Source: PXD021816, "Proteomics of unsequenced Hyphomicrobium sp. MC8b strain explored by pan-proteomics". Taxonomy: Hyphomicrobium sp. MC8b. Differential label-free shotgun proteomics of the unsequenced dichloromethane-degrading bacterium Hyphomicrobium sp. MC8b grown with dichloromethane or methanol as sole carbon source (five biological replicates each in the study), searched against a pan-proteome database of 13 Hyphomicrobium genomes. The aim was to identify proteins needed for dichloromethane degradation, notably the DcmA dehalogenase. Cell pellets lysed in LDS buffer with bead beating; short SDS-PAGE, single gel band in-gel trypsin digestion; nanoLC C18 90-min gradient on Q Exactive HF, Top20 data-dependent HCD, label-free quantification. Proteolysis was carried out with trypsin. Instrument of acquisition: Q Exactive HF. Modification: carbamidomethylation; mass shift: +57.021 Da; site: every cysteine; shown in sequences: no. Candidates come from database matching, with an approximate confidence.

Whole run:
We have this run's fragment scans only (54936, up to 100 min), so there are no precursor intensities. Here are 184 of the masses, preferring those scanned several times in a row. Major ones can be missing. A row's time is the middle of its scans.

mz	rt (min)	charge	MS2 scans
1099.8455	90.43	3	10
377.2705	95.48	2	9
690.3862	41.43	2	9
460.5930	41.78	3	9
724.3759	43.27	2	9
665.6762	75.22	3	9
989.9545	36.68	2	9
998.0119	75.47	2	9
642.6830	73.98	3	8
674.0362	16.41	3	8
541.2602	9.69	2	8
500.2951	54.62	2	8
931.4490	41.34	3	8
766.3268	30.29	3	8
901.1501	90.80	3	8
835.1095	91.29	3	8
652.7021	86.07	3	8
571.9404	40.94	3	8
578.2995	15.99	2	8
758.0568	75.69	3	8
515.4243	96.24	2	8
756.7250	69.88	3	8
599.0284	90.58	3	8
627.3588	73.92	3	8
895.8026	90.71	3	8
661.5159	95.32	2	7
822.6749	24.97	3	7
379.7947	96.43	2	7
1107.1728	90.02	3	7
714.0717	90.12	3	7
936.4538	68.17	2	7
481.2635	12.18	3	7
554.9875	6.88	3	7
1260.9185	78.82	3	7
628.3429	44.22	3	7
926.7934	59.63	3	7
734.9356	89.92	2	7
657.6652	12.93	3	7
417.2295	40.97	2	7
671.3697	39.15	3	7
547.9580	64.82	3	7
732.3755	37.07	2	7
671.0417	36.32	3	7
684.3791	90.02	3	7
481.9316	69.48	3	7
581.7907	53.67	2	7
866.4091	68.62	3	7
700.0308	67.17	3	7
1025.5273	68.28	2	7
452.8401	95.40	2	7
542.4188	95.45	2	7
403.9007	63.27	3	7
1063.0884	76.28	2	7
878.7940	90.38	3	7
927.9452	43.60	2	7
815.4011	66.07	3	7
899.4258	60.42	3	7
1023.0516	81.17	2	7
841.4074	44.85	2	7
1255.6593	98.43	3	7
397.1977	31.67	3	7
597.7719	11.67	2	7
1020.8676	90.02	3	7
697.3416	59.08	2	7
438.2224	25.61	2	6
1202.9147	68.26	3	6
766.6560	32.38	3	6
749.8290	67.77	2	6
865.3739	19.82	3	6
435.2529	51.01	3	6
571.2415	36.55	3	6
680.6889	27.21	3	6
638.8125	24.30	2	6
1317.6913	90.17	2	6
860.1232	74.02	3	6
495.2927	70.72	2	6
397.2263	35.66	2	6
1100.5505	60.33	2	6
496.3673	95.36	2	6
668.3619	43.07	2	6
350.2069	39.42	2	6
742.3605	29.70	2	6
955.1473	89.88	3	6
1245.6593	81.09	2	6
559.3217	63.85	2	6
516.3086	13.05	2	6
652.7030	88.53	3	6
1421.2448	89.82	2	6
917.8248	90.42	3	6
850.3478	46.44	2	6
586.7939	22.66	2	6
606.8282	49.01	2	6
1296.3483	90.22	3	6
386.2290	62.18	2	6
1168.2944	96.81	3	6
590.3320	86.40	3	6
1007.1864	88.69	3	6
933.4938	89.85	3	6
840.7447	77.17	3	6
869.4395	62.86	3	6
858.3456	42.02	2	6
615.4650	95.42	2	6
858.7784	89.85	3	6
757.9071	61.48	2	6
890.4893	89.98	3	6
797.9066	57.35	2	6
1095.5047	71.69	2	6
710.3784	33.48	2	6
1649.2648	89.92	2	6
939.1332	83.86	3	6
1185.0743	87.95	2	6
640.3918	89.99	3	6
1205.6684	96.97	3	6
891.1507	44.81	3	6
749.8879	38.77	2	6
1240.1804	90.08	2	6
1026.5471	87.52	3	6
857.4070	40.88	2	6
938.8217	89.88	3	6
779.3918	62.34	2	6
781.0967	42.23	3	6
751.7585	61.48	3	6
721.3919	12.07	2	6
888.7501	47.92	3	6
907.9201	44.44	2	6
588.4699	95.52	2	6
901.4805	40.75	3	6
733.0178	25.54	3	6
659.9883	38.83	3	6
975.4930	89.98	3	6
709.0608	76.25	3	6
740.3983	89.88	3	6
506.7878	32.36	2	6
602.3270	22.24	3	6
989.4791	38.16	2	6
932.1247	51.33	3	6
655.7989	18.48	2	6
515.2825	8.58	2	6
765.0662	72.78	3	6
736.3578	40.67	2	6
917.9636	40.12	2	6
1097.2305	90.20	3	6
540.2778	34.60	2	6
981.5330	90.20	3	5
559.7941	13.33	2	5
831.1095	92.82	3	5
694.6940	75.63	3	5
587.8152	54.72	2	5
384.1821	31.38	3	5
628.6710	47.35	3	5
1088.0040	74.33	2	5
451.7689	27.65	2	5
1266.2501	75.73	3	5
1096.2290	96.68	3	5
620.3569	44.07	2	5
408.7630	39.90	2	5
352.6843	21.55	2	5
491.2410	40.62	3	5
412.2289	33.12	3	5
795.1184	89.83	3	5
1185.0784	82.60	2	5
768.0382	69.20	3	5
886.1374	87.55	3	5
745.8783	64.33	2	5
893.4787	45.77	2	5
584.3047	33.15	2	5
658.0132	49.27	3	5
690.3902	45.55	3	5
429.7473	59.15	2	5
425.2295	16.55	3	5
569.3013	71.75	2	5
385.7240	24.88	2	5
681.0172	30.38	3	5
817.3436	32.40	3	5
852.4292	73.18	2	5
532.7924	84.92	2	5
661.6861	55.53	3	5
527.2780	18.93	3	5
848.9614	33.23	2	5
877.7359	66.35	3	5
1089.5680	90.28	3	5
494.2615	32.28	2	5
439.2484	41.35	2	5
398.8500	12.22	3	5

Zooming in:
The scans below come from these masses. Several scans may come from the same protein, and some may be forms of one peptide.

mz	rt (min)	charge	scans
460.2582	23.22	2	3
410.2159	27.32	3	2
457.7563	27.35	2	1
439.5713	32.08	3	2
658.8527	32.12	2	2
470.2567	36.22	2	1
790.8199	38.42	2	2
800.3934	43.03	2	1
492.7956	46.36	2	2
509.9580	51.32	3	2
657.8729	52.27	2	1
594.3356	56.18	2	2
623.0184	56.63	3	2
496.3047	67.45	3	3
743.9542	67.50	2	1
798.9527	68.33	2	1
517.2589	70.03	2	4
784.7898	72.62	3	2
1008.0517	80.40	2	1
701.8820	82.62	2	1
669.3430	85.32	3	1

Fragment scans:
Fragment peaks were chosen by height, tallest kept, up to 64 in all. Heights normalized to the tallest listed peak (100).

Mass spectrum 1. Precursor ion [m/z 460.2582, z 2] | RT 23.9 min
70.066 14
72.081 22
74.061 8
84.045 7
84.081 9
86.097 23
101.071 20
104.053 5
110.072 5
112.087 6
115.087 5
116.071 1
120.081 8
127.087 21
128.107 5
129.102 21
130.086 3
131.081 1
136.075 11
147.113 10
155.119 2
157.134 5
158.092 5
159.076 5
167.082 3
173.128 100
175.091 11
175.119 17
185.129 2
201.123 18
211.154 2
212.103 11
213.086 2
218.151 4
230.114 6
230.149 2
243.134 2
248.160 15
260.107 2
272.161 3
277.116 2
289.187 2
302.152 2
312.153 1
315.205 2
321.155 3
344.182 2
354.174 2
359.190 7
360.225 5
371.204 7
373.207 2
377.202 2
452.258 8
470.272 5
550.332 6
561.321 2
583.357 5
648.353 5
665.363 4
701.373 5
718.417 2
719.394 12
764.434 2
Ions assigned: 147.113 y1+ | 248.160 y2+ | 377.202 y3+ | 561.321 y5+ | 648.353 y6+ | 719.394 y7+ | 201.123 b2+ | 272.161 b3+ | 359.190 b4+ | 129.102 y1-H2O+ | 130.086 y1-NH3+ | 230.149 y2-H2O+ | 701.373 y7-H2O+ | 74.061 a1+ | 173.128 a2+ | 131.081 int. AS-CO | 157.134 int. AL-CO | 159.076 int. AS | 185.129 int. AL | 212.103 int. ASA-H2O | 230.114 int. ASA | 243.134 int. LE | 344.182 int. LET | 72.081 imm(V) | 84.045 imm(E-H2O) | 84.081 imm(K-NH3) | 86.097 imm(L/I)
Peptide call: TVASALETK
Match probability: 99%

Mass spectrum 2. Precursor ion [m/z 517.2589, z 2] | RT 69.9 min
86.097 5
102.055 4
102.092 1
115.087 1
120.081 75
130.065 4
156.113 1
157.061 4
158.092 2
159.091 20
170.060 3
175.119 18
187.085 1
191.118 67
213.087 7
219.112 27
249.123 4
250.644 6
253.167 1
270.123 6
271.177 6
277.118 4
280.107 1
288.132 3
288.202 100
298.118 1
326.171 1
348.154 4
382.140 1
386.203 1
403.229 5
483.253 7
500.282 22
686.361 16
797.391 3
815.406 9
Ions assigned: 175.119 y1+ | 288.202 y2+ | 403.229 y3+ | 500.282 y4+ | 250.644 y4++ | 686.361 y5+ | 815.406 y6+ | 219.112 b2+ | 348.154 b3+ | 158.092 y1-NH3+ | 271.177 y2-NH3+ | 386.203 y3-NH3+ | 483.253 y4-NH3+ | 797.391 y6-H2O+ | 191.118 a2+ | 213.087 int. PD | 249.123 int. FE-CO | 277.118 int. FE | 326.171 int. PDI | 86.097 imm(L/I) | 102.055 imm(E) | 120.081 imm(F) | 159.091 imm(W)
Peptide call: AFEWPDIR
Match probability: 99%

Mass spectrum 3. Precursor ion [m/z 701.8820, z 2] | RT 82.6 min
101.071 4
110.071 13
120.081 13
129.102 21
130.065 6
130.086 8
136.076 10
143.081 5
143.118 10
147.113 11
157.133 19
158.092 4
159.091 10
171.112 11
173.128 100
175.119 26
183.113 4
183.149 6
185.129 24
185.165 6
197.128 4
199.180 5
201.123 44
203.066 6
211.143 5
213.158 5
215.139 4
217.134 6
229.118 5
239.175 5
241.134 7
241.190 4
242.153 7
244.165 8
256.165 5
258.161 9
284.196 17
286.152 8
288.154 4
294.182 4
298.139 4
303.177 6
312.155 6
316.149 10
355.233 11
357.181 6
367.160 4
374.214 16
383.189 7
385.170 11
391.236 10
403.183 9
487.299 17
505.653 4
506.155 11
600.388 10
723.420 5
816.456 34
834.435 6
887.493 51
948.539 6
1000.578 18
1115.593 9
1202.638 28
Ions assigned: 175.119 y1+ | 303.177 y2+ | 374.214 y3+ | 487.299 y4+ | 600.388 y5+ | 816.456 y7+ | 887.493 y8+ | 1000.578 y9+ | 1202.638 y11+ | 201.123 b2+ | 288.154 b3+ | 403.183 b4+ | 158.092 y1-NH3+ | 286.152 y2-NH3+ | 183.113 b2-H2O+ | 385.170 b4-H2O+ | 173.128 a2+ | 157.133 int. LA-CO | 185.129 int. LA | 197.128 int. TL-H2O | 203.066 int. SD | 215.139 int. TL | 229.118 int. DL | 298.139 int. LSD-H2O | 316.149 int. LSD | 101.071 imm(Q)
Peptide call: SLSDLADTLLAQR
Match probability: 99%

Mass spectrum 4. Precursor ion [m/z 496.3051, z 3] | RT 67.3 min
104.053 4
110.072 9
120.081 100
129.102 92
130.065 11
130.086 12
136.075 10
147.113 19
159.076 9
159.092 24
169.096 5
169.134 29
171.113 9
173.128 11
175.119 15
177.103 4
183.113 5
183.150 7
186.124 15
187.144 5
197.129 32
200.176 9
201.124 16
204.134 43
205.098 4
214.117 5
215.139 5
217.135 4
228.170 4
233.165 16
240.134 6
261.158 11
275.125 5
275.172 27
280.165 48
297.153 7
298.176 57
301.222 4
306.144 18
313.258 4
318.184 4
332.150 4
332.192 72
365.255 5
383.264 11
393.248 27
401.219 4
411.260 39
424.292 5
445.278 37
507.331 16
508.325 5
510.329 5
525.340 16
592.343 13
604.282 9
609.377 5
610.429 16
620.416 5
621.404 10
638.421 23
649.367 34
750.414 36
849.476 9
Ions assigned: 147.113 y1+ | 204.134 y2+ | 275.172 y3+ | 332.192 y4+ | 445.278 y5+ | 592.343 y6+ | 649.367 y7+ | 750.414 y8+ | 849.476 y9+ | 228.170 b2+ | 424.292 b4+ | 525.340 b5+ | 638.421 b6+ | 129.102 y1-H2O+ | 130.086 y1-NH3+ | 186.124 y2-H2O+ | 507.331 b5-H2O+ | 620.416 b6-H2O+ | 621.404 b6-NH3+ | 411.260 b8-NH3++ | 200.176 a2+ | 610.429 a6+ | 159.076 int. TG | 169.134 int. VP-CO | 171.113 int. LG | 173.128 int. VT-CO | 177.103 int. GF-CO | 183.113 int. VT-H2O | 187.144 int. TI-CO | 197.129 int. VP | 201.124 int. VT | 205.098 int. GF | 215.139 int. TI | 233.165 int. FL-CO | 261.158 int. FL | 280.165 int. PVT-H2O | 298.176 int. PVT | 306.144 int. TGF | 318.184 int. GFL | 510.329 int. PVTIV | 120.081 imm(F)
Peptide call: KVPVTIVTGFLGAGK
Match probability: 99%

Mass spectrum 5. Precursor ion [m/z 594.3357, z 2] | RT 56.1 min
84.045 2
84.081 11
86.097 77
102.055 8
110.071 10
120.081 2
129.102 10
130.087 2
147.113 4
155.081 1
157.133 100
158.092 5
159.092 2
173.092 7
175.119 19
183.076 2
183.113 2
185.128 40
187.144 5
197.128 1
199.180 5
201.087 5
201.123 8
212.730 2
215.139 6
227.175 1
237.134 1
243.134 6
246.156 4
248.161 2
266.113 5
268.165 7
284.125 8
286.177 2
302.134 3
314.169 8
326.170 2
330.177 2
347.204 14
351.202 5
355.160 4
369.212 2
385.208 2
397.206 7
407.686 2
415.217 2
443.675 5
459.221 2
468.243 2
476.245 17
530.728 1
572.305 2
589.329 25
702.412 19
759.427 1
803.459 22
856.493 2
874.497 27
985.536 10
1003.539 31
Ions assigned: 175.119 y1+ | 246.156 y2+ | 347.204 y3+ | 476.245 y4+ | 589.329 y5+ | 702.412 y6+ | 803.459 y7+ | 874.497 y8+ | 1003.539 y9+ | 185.128 b2+ | 314.169 b3+ | 385.208 b4+ | 158.092 y1-NH3+ | 330.177 y3-NH3+ | 459.221 y4-NH3+ | 572.305 y5-NH3+ | 856.493 y8-H2O+ | 985.536 y9-H2O+ | 468.243 b5-H2O+ | 157.133 a2+ | 286.177 a3+ | 155.081 int. AT-H2O | 173.092 int. AT | 183.076 int. EA-H2O | 187.144 int. TL-CO | 197.128 int. TL-H2O | 199.180 int. LL-CO | 201.087 int. EA | 215.139 int. TL | 227.175 int. LL | 243.134 int. IE | 284.125 int. EAT-H2O | 302.134 int. EAT | 415.217 int. IEAT | 84.045 imm(E-H2O) | 86.097 imm(L/I) | 102.055 imm(E)
Peptide call: AIEATLLETAR
Match probability: 99%

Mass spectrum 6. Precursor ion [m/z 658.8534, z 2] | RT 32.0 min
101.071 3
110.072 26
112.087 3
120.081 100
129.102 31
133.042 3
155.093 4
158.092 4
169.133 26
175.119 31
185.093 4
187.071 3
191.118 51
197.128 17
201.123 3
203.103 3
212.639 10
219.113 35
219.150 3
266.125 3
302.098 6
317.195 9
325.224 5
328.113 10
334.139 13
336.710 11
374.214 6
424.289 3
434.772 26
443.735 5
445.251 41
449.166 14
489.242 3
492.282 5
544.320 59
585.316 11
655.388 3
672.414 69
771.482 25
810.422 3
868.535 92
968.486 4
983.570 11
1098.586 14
Ions assigned: 175.119 y1+ | 374.214 y3+ | 445.251 y4+ | 544.320 y5+ | 672.414 y6+ | 336.710 y6++ | 771.482 y7+ | 868.535 y8+ | 434.772 y8++ | 983.570 y9+ | 492.282 y9++ | 1098.586 y10+ | 585.316 y11++ | 219.113 b2+ | 334.139 b3+ | 449.166 b4+ | 158.092 y1-NH3+ | 655.388 y6-NH3+ | 191.118 a2+ | 169.133 int. PV-CO | 187.071 int. AD | 197.128 int. PV | 302.098 int. ADD | 325.224 int. PVK | 328.113 int. DDP | 424.289 int. PVKV | 101.071 imm(Q) | 112.087 imm(R-NH3) | 120.081 imm(F)
Peptide call: FADDPVKVAAQR
Match probability: 99%

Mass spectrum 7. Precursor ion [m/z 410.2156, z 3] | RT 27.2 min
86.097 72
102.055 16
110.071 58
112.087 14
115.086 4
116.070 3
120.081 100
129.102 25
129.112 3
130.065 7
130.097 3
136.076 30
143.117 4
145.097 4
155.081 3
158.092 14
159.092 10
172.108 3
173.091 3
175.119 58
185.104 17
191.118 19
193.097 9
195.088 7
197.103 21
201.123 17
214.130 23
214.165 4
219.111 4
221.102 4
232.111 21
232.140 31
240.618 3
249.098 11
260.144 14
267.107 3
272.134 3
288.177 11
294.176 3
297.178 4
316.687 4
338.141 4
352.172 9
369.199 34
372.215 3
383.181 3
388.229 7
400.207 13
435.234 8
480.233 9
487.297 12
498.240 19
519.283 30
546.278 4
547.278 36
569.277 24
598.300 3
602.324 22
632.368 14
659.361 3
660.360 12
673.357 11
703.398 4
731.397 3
Ions assigned: 175.119 y1+ | 232.140 y2+ | 369.199 y3+ | 185.104 y3++ | 498.240 y4+ | 569.277 y5+ | 214.130 b2+ | 400.207 b3+ | 547.278 b4+ | 660.360 b5+ | 731.397 b6+ | 158.092 y1-NH3+ | 352.172 y3-NH3+ | 480.233 y4-H2O+ | 240.618 y4-H2O++ | 197.103 b2-NH3+ | 383.181 b3-NH3+ | 372.215 a3+ | 519.283 a4+ | 632.368 a5+ | 703.398 a6+ | 195.088 int. HG | 249.098 int. EH-H2O | 267.107 int. EH | 86.097 imm(L/I) | 102.055 imm(E) | 110.071 imm(H) | 112.087 imm(R-NH3) | 120.081 imm(F) | 129.112 imm(R) | 159.092 imm(W)
Peptide call: GRWFLAEHGR
Match probability: 99%

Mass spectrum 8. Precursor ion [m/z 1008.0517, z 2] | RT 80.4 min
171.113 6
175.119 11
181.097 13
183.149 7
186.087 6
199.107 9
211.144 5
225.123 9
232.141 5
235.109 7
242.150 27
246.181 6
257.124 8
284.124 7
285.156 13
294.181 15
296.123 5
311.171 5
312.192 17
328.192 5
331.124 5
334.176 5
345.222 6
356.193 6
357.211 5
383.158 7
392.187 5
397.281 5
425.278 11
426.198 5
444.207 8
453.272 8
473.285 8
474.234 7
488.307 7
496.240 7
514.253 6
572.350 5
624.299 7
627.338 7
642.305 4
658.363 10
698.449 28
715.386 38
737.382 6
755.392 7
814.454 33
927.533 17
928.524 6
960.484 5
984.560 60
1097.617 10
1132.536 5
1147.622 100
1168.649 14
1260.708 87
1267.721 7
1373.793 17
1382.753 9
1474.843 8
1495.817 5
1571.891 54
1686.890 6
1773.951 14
Ions assigned: no ion series assigned
Peptide call: none found

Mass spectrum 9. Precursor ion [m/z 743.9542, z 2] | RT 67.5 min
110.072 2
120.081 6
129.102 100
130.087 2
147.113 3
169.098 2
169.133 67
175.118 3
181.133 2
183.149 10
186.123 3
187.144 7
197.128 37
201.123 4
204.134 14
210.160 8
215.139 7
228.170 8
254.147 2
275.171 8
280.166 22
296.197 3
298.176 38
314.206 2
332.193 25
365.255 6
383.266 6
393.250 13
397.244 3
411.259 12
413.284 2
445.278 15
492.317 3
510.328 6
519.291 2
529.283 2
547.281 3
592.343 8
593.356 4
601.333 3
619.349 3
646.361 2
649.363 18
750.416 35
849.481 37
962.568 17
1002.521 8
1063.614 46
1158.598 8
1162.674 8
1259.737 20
The same neutral mass as scan 4, at another charge and at about the same time. Shared peaks include that scan's y2+, y3+, y4+, y5+, y6+, y7+, y8+ and y9+.
Ions assigned: 147.113 y1+ | 204.134 y2+ | 275.171 y3+ | 332.193 y4+ | 445.278 y5+ | 592.343 y6+ | 649.363 y7+ | 750.416 y8+ | 849.481 y9+ | 962.568 y10+ | 1063.614 y11+ | 1162.674 y12+ | 1259.737 y13+ | 228.170 b2+ | 129.102 y1-H2O+ | 130.087 y1-NH3+ | 186.123 y2-H2O+ | 210.160 b2-H2O+ | 411.259 b8-NH3++ | 169.133 int. VP-CO | 187.144 int. TI-CO | 197.128 int. VP | 201.123 int. VT | 215.139 int. TI | 280.166 int. PVT-H2O | 296.197 int. VPV | 298.176 int. PVT | 314.206 int. VTI | 397.244 int. VPVT | 510.328 int. PVTIV | 120.081 imm(F)
Peptide call: KVPVTIVTGFLGAGK
Match probability: 99%

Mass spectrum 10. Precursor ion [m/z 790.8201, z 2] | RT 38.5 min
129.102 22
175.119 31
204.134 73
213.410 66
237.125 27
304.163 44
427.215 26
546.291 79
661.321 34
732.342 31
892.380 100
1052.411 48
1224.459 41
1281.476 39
Ions assigned: 175.119 y1+ | 304.163 y2+ | 546.291 y4+ | 661.321 y5+ | 732.342 y6+ | 892.380 y7+ | 1052.411 y8+ | 1224.459 y10+ | 1281.476 y11+
Peptide call: ADLGGDCCADLEER
Match probability: 99%

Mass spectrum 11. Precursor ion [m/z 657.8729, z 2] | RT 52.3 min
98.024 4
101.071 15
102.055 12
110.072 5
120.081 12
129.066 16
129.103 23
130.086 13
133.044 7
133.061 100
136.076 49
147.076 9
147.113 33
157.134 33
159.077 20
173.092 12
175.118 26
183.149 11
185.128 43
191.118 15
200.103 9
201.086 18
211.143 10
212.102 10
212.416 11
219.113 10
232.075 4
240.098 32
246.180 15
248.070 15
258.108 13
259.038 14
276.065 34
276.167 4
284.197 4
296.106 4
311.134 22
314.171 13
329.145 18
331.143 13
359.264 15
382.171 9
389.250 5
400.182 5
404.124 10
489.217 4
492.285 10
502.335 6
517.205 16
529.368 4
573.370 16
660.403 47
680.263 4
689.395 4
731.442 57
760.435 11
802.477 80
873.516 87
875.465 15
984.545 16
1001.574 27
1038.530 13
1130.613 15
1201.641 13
Ions assigned: 175.118 y1+ | 276.167 y2+ | 389.250 y3+ | 502.335 y4+ | 573.370 y5+ | 660.403 y6+ | 731.442 y7+ | 802.477 y8+ | 873.516 y9+ | 1001.574 y10+ | 1130.613 y11+ | 1201.641 y12+ | 185.128 b2+ | 314.171 b3+ | 984.545 y10-NH3+ | 492.285 y10-H2O++ | 157.134 a2+ | 159.077 int. AS | 173.092 int. AE-CO | 200.103 int. QA | 201.086 int. AE | 240.098 int. EQ-H2O | 258.108 int. EQ | 311.134 int. AEQ-H2O | 329.145 int. AEQ | 400.182 int. AEQA | 101.071 imm(Q) | 102.055 imm(E)
Peptide call: IAEQAAASALLTR
Match probability: 99%

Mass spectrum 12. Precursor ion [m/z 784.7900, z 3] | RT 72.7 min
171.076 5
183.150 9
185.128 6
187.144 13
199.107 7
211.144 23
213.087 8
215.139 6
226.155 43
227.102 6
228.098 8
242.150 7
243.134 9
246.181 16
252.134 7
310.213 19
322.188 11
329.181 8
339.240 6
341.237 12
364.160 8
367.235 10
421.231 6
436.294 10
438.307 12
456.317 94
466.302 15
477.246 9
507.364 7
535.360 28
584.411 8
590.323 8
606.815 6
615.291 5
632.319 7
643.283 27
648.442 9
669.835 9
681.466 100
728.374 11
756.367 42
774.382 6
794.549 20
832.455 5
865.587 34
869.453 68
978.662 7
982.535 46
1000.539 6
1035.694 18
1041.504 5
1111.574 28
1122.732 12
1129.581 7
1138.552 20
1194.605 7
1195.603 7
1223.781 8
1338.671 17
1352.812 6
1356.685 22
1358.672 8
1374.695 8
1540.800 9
Ions assigned: 246.181 y2+ | 456.317 y4+ | 584.411 y5+ | 681.466 y6+ | 341.237 y6++ | 794.549 y7+ | 865.587 y8+ | 978.662 y9+ | 1035.694 y10+ | 1122.732 y11+ | 1223.781 y12+ | 1352.812 y13+ | 227.102 b2+ | 774.382 b7+ | 1000.539 b9+ | 1129.581 b10+ | 1374.695 b13+ | 438.307 y4-H2O+ | 643.283 b6-H2O+ | 756.367 b7-H2O+ | 869.453 b8-H2O+ | 982.535 b9-H2O+ | 1111.574 b10-H2O+ | 606.815 b11-H2O++ | 1356.685 b13-H2O+ | 1540.800 b15-H2O+ | 199.107 a2+ | 183.150 int. LP-CO | 185.128 int. LA | 211.144 int. LP | 215.139 int. IE-CO | 226.155 int. PK | 242.150 int. GLA | 243.134 int. IE | 310.213 int. PLV | 329.181 int. SGLA | 339.240 int. LPK | 364.160 int. PEH | 436.294 int. LPKP | 477.246 int. PEHI | 535.360 int. PKPLV
Peptide call: EPAPEHIIIETSGLALPKPLVK
Match probability: 99%

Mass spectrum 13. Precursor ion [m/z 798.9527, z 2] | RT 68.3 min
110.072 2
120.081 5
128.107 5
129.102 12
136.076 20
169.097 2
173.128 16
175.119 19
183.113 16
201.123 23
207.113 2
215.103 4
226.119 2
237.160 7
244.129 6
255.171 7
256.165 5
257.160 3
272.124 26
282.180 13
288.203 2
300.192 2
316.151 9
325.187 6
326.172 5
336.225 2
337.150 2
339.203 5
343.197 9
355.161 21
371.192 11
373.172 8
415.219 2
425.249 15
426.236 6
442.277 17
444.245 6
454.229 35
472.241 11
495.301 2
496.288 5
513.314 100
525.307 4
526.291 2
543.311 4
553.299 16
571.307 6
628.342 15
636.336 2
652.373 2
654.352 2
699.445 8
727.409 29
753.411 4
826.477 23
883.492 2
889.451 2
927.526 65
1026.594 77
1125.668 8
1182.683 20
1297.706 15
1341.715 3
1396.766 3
Ions assigned: 175.119 y1+ | 442.277 y4+ | 628.342 y6+ | 727.409 y7+ | 826.477 y8+ | 927.526 y9+ | 1026.594 y10+ | 1125.668 y11+ | 1182.683 y12+ | 1297.706 y13+ | 201.123 b2+ | 300.192 b3+ | 415.219 b4+ | 472.241 b5+ | 571.307 b6+ | 257.160 y2-NH3+ | 425.249 y4-NH3+ | 183.113 b2-H2O+ | 282.180 b3-H2O+ | 454.229 b5-H2O+ | 553.299 b6-H2O+ | 753.411 b8-H2O+ | 173.128 a2+ | 444.245 a5+ | 543.311 a6+ | 169.097 int. PA | 215.103 int. VD | 226.119 int. GPA | 256.165 int. GVV | 272.124 int. VDG | 316.151 int. TVD | 325.187 int. GPAV | 355.161 int. D[Methyl]GPA | 371.192 int. VDGV | 373.172 int. TVDG
Peptide call: VTVDGVVTVVD[Methyl]GPAVR
Match probability: 40%
Alternative assignments: VTVDGVVTVVDGPAVR[Methyl] (prob. 10%)
Localization is not certain.

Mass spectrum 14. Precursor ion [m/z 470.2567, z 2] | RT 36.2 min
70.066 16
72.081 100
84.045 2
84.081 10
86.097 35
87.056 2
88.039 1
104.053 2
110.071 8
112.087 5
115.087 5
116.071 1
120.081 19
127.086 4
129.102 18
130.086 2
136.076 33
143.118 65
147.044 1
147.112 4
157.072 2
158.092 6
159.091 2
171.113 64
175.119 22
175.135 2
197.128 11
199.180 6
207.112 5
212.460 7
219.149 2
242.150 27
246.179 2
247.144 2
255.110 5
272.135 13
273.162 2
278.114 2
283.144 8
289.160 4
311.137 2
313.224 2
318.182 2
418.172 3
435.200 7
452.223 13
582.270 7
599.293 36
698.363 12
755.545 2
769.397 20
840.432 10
Ions assigned: 175.119 y1+ | 289.160 y2+ | 452.223 y3+ | 599.293 y4+ | 698.363 y5+ | 769.397 y6+ | 840.432 y7+ | 171.113 b2+ | 242.150 b3+ | 158.092 y1-NH3+ | 272.135 y2-NH3+ | 435.200 y3-NH3+ | 582.270 y4-NH3+ | 143.118 a2+ | 219.149 int. VF-CO | 247.144 int. VF | 278.114 int. YN | 283.144 int. FY-CO | 311.137 int. FY | 318.182 int. AVF | 72.081 imm(V) | 87.056 imm(N) | 112.087 imm(R-NH3) | 120.081 imm(F) | 136.076 imm(Y)
Peptide call: VAAVFYNR
Match probability: 99%

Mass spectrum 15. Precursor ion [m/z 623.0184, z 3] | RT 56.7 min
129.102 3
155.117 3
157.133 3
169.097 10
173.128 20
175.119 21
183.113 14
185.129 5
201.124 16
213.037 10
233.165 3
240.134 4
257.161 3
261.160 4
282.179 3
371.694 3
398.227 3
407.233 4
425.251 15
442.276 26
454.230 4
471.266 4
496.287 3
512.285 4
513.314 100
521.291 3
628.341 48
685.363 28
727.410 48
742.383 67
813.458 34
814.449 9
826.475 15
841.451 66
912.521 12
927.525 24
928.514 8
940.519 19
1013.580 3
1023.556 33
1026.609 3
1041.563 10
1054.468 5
Ions assigned: no ion series assigned
Peptide call: not identified

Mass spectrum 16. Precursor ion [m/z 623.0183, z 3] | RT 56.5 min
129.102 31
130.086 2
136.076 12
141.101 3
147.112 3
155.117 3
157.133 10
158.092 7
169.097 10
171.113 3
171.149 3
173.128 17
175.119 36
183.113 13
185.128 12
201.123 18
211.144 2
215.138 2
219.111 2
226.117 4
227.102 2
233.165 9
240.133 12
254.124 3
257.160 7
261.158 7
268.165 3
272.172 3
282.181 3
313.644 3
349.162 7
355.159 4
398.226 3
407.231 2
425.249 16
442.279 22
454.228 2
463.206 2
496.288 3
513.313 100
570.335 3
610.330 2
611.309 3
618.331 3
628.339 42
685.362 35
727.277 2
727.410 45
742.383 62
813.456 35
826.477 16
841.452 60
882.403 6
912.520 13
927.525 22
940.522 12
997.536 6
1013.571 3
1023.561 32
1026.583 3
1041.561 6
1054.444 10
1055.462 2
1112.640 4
Ions assigned: no ion series assigned
Peptide call: unknown

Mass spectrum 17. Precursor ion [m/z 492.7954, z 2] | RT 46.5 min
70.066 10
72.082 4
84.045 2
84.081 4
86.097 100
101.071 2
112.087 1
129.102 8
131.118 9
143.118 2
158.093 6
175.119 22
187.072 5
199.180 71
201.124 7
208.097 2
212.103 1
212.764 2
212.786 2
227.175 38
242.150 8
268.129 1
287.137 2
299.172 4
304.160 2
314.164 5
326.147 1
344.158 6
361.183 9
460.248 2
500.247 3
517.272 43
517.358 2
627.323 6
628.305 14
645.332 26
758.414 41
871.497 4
Ions assigned: 175.119 y1+ | 304.160 y2+ | 361.183 y3+ | 460.248 y4+ | 517.272 y5+ | 645.332 y6+ | 758.414 y7+ | 871.497 y8+ | 227.175 b2+ | 158.093 y1-NH3+ | 287.137 y2-NH3+ | 344.158 y3-NH3+ | 500.247 y5-NH3+ | 627.323 y6-H2O+ | 628.305 y6-NH3+ | 314.164 y6-H2O++ | 199.180 a2+ | 187.072 int. GE | 242.150 int. LQ | 299.172 int. LQG | 72.082 imm(V) | 84.045 imm(E-H2O) | 86.097 imm(L/I) | 101.071 imm(Q) | 112.087 imm(R-NH3)
Peptide call: LLLQGVGER
Match probability: 99%

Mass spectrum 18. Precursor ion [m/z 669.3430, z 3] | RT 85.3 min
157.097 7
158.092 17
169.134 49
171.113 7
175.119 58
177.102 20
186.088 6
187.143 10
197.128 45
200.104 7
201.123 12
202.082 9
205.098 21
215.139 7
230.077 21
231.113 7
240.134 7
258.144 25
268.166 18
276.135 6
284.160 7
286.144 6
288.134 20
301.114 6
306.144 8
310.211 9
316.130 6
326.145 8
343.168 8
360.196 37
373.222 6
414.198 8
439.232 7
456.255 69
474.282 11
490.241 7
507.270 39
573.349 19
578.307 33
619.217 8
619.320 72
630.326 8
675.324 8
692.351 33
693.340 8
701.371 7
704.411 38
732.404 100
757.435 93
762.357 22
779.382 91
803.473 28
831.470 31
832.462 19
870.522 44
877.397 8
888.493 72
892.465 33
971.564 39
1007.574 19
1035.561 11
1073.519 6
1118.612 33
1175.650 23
Ions assigned: 175.119 y1+ | 360.196 y3+ | 507.270 y4+ | 578.307 y5+ | 692.351 y6+ | 779.382 y7+ | 892.465 y8+ | 171.113 b2+ | 630.326 b6+ | 701.371 b7+ | 158.092 y1-NH3+ | 343.168 y3-NH3+ | 490.241 y4-NH3+ | 675.324 y6-NH3+ | 762.357 y7-NH3+ | 240.134 int. GVT-H2O | 258.144 int. GVT | 276.135 int. AFG | 301.114 int. NDA | 414.198 int. AIND
Peptide call: LGVTMQAINDALSNAFGQR
Match probability: 99%
Probable second peptide in the scan: RALDYLVGFTLSPVLWR, 3+, precursor 669.38. Ions: 456.255 b4+ | 474.282 y3+ | 573.349 y4+ | 619.320 b5+ | 732.404 b6+ | 757.435 y6+ | 831.470 b7+ | 870.522 y7+ | 888.493 b8+ | 971.564 y8+ | 1035.561 b9+

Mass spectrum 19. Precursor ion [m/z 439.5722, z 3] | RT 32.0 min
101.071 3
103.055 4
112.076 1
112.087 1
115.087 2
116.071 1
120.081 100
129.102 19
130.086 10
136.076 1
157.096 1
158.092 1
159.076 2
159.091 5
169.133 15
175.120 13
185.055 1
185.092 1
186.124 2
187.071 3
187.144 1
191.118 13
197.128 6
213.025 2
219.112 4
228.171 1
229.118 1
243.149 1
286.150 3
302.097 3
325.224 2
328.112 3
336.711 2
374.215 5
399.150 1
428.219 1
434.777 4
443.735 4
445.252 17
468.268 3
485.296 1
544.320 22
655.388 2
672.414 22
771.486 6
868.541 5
Same neutral mass as scan 6, at another charge and at about the same time. The peaks in common include scan 6's y3+, y4+, y5+, y6+, y6++, y7+, y8+ and y8++.
Ions assigned: 175.120 y1+ | 374.215 y3+ | 445.252 y4+ | 544.320 y5+ | 672.414 y6+ | 336.711 y6++ | 771.486 y7+ | 868.541 y8+ | 434.777 y8++ | 219.112 b2+ | 158.092 y1-NH3+ | 286.150 y2-NH3+ | 428.219 y4-NH3+ | 655.388 y6-NH3+ | 191.118 a2+ | 159.076 int. AD-CO | 169.133 int. PV-CO | 187.071 int. AD | 197.128 int. PV | 228.171 int. VK | 302.097 int. ADD | 325.224 int. PVK | 328.112 int. DDP | 399.150 int. ADDP | 101.071 imm(Q) | 112.087 imm(R-NH3) | 120.081 imm(F)
Peptide call: FADDPVKVAAQR
Match probability: 99%

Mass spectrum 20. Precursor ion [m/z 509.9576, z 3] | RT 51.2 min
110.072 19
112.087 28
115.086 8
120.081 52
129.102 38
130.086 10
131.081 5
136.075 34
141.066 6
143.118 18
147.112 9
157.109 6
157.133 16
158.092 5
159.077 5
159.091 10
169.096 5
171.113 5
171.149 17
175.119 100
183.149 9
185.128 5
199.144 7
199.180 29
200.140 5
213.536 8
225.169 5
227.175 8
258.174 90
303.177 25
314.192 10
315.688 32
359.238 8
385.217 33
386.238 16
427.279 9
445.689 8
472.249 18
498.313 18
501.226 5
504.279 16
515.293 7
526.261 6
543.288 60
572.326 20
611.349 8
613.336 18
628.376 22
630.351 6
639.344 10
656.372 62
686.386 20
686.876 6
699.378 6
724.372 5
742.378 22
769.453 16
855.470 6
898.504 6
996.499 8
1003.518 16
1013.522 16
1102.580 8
Ions assigned: 175.119 y1+ | 630.351 y5+ | 315.688 y5++ | 572.326 y10++ | 686.386 y12++ | 385.217 b3+ | 472.249 b4+ | 543.288 b5+ | 656.372 b6+ | 769.453 b7+ | 898.504 b8+ | 1013.522 b9+ | 157.109 y1-H2O+ | 158.092 y1-NH3+ | 498.313 y4-NH3+ | 613.336 y5-NH3+ | 742.378 y6-NH3+ | 855.470 y7-NH3+ | 526.261 b5-NH3+ | 639.344 b6-NH3+ | 996.499 b9-NH3+ | 515.293 a5+ | 628.376 a6+ | 504.279 precursor-NH3+++ | 131.081 int. SA-CO | 141.066 int. SA-H2O | 157.133 int. AL-CO | 159.077 int. SA | 185.128 int. AL | 199.180 int. LL-CO | 227.175 int. LL | 112.087 imm(R-NH3)
Peptide call: RLDSALLEDAIK[Formyl]R
Match probability: 50%

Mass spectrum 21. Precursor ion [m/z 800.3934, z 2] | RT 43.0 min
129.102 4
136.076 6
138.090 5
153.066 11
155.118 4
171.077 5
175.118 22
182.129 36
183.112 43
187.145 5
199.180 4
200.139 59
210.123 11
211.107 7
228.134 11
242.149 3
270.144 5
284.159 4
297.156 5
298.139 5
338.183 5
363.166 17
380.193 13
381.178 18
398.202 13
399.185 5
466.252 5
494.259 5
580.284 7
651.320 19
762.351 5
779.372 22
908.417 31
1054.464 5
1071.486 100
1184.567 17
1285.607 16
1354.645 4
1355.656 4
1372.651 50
Ions assigned: 175.118 y1+ | 338.183 y2+ | 580.284 y4+ | 651.320 y5+ | 779.372 y6+ | 908.417 y7+ | 1071.486 y8+ | 1184.567 y9+ | 1285.607 y10+ | 1372.651 y11+ | 228.134 b2+ | 762.351 y6-NH3+ | 1054.464 y8-NH3+ | 1354.645 y11-H2O+ | 210.123 b2-H2O+ | 211.107 b2-NH3+ | 297.156 b3-H2O+ | 298.139 b3-NH3+ | 398.202 b4-H2O+ | 399.185 b4-NH3+ | 200.139 a2+ | 136.076 imm(Y) | 1355.656 y11-H2O+ M+1
Peptide call: QVSTIYEQANQYR
Match probability: 99%

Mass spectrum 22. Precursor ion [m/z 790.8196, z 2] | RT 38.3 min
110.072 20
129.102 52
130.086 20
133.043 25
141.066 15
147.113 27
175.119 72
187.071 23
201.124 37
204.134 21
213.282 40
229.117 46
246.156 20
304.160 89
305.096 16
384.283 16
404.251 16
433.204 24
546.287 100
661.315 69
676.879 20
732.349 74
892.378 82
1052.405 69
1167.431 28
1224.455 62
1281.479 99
The same precursor as scan 10 and at about the same time. The peaks in common include scan 10's y2+, y4+, y5+, y6+, y7+, y8+, y10+ and y11+.
Ions assigned: 175.119 y1+ | 304.160 y2+ | 433.204 y3+ | 546.287 y4+ | 661.315 y5+ | 732.349 y6+ | 892.378 y7+ | 1052.405 y8+ | 1167.431 y9+ | 1224.455 y10+ | 1281.479 y11+ | 187.071 b2+ | 201.124 int. DL-CO | 229.117 int. DL | 133.043 imm(C(cam))
Peptide call: ADLGGDCCADLEER
Match probability: 99%

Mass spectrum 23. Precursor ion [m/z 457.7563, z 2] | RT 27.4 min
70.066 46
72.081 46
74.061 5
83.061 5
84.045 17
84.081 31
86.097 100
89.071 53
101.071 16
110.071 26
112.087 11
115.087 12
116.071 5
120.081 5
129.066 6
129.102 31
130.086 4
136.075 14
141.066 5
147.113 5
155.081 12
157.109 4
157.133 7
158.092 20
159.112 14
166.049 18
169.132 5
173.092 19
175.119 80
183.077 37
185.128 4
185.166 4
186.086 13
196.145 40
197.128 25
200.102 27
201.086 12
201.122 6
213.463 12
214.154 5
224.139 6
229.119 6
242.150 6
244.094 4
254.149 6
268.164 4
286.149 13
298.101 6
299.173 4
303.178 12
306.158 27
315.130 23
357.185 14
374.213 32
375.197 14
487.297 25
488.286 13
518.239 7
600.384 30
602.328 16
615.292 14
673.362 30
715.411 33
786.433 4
Ions assigned: 175.119 y1+ | 375.197 y3+ | 488.286 y4+ | 602.328 y5+ | 673.362 y6+ | 242.150 b2+ | 157.109 y1-H2O+ | 158.092 y1-NH3+ | 286.149 y2-H2O+ | 357.185 y3-H2O+ | 224.139 b2-H2O+ | 101.071 a1+ | 214.154 a2+ | 299.173 int. LAN | 84.045 imm(E-H2O) | 86.097 imm(L/I) | 112.087 imm(R-NH3)
Peptide call: QLANLAER
Match probability: 99%

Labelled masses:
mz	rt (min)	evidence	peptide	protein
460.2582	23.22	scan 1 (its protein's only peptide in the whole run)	TVASALETK	Acetyltransferase (A0A1I7NI23) (rests on one peptide)
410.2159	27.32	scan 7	GRWFLAEHGR	Uncharacterized protein (A0A1I7NVB0)
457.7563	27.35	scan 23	QLANLAER	Uncharacterized protein (N0B6R8)
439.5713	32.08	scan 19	FADDPVKVAAQR	a variant or close relative of Cobalamin biosynthesis protein CobW (N0B698)
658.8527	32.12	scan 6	FADDPVKVAAQR	a variant or close relative of Cobalamin biosynthesis protein CobW (N0B698)
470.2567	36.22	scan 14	VAAVFYNR	mltG
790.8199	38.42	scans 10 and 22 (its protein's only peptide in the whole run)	ADLGGDCCADLEER	Porin (A0A1I7NWI8) (rests on one peptide)
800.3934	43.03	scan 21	QVSTIYEQANQYR	Multidrug efflux pump (A0A1I7NFI2)
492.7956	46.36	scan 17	LLLQGVGER	a variant or close relative of Cobalamin biosynthesis protein CobW (N0B698)
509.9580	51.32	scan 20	RLDSALLEDAIK[Formyl]R (uncertain)	Uncharacterized protein (A0A1I7NVB0), if the peptide is right
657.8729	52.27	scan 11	IAEQAAASALLTR	rnc
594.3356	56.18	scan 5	AIEATLLETAR	a variant or close relative of Uncharacterized protein (A0A1I7NVB0)
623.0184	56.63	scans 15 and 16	no label	-
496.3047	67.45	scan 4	KVPVTIVTGFLGAGK	Cobalamin biosynthesis protein CobW (N0B698)
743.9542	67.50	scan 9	KVPVTIVTGFLGAGK	Cobalamin biosynthesis protein CobW (N0B698)
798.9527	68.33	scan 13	VTVDGVVTVVD[Methyl]GPAVR (only a guess)	Cobalamin biosynthesis protein CobW (N0B698), if the peptide is right
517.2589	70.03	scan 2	AFEWPDIR	Cobalamin biosynthesis protein CobW (N0B698)
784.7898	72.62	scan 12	EPAPEHIIIETSGLALPKPLVK	Cobalamin biosynthesis protein CobW (N0B698)
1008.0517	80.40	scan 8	no label	-
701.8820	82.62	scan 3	SLSDLADTLLAQR	Multidrug efflux pump (A0A1I7NFI2)
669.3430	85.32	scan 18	LGVTMQAINDALSNAFGQR	Multidrug efflux pump (A0A1I7NFI2)

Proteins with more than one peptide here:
- Scans 2, 4, 6, 9, 12, 17 and 19: 5 peptides of Cobalamin biosynthesis protein CobW (HYPDE_37138, N0B698, Hyphomicrobium denitrificans) or of its close relatives. Scan 13 may belong here too.
- Scans 3, 18 and 21: 3 peptides of Multidrug efflux pump (SAMN04488557_1947, A0A1I7NFI2, Hyphomicrobium facile). These scans cover residues 153-165 and 718-749 of its 1049 residues.
- Scans 5 and 7: 2 peptides of Uncharacterized protein (SAMN04488557_3737, A0A1I7NVB0, Hyphomicrobium facile) or of its close relatives. Scan 20 may belong here too.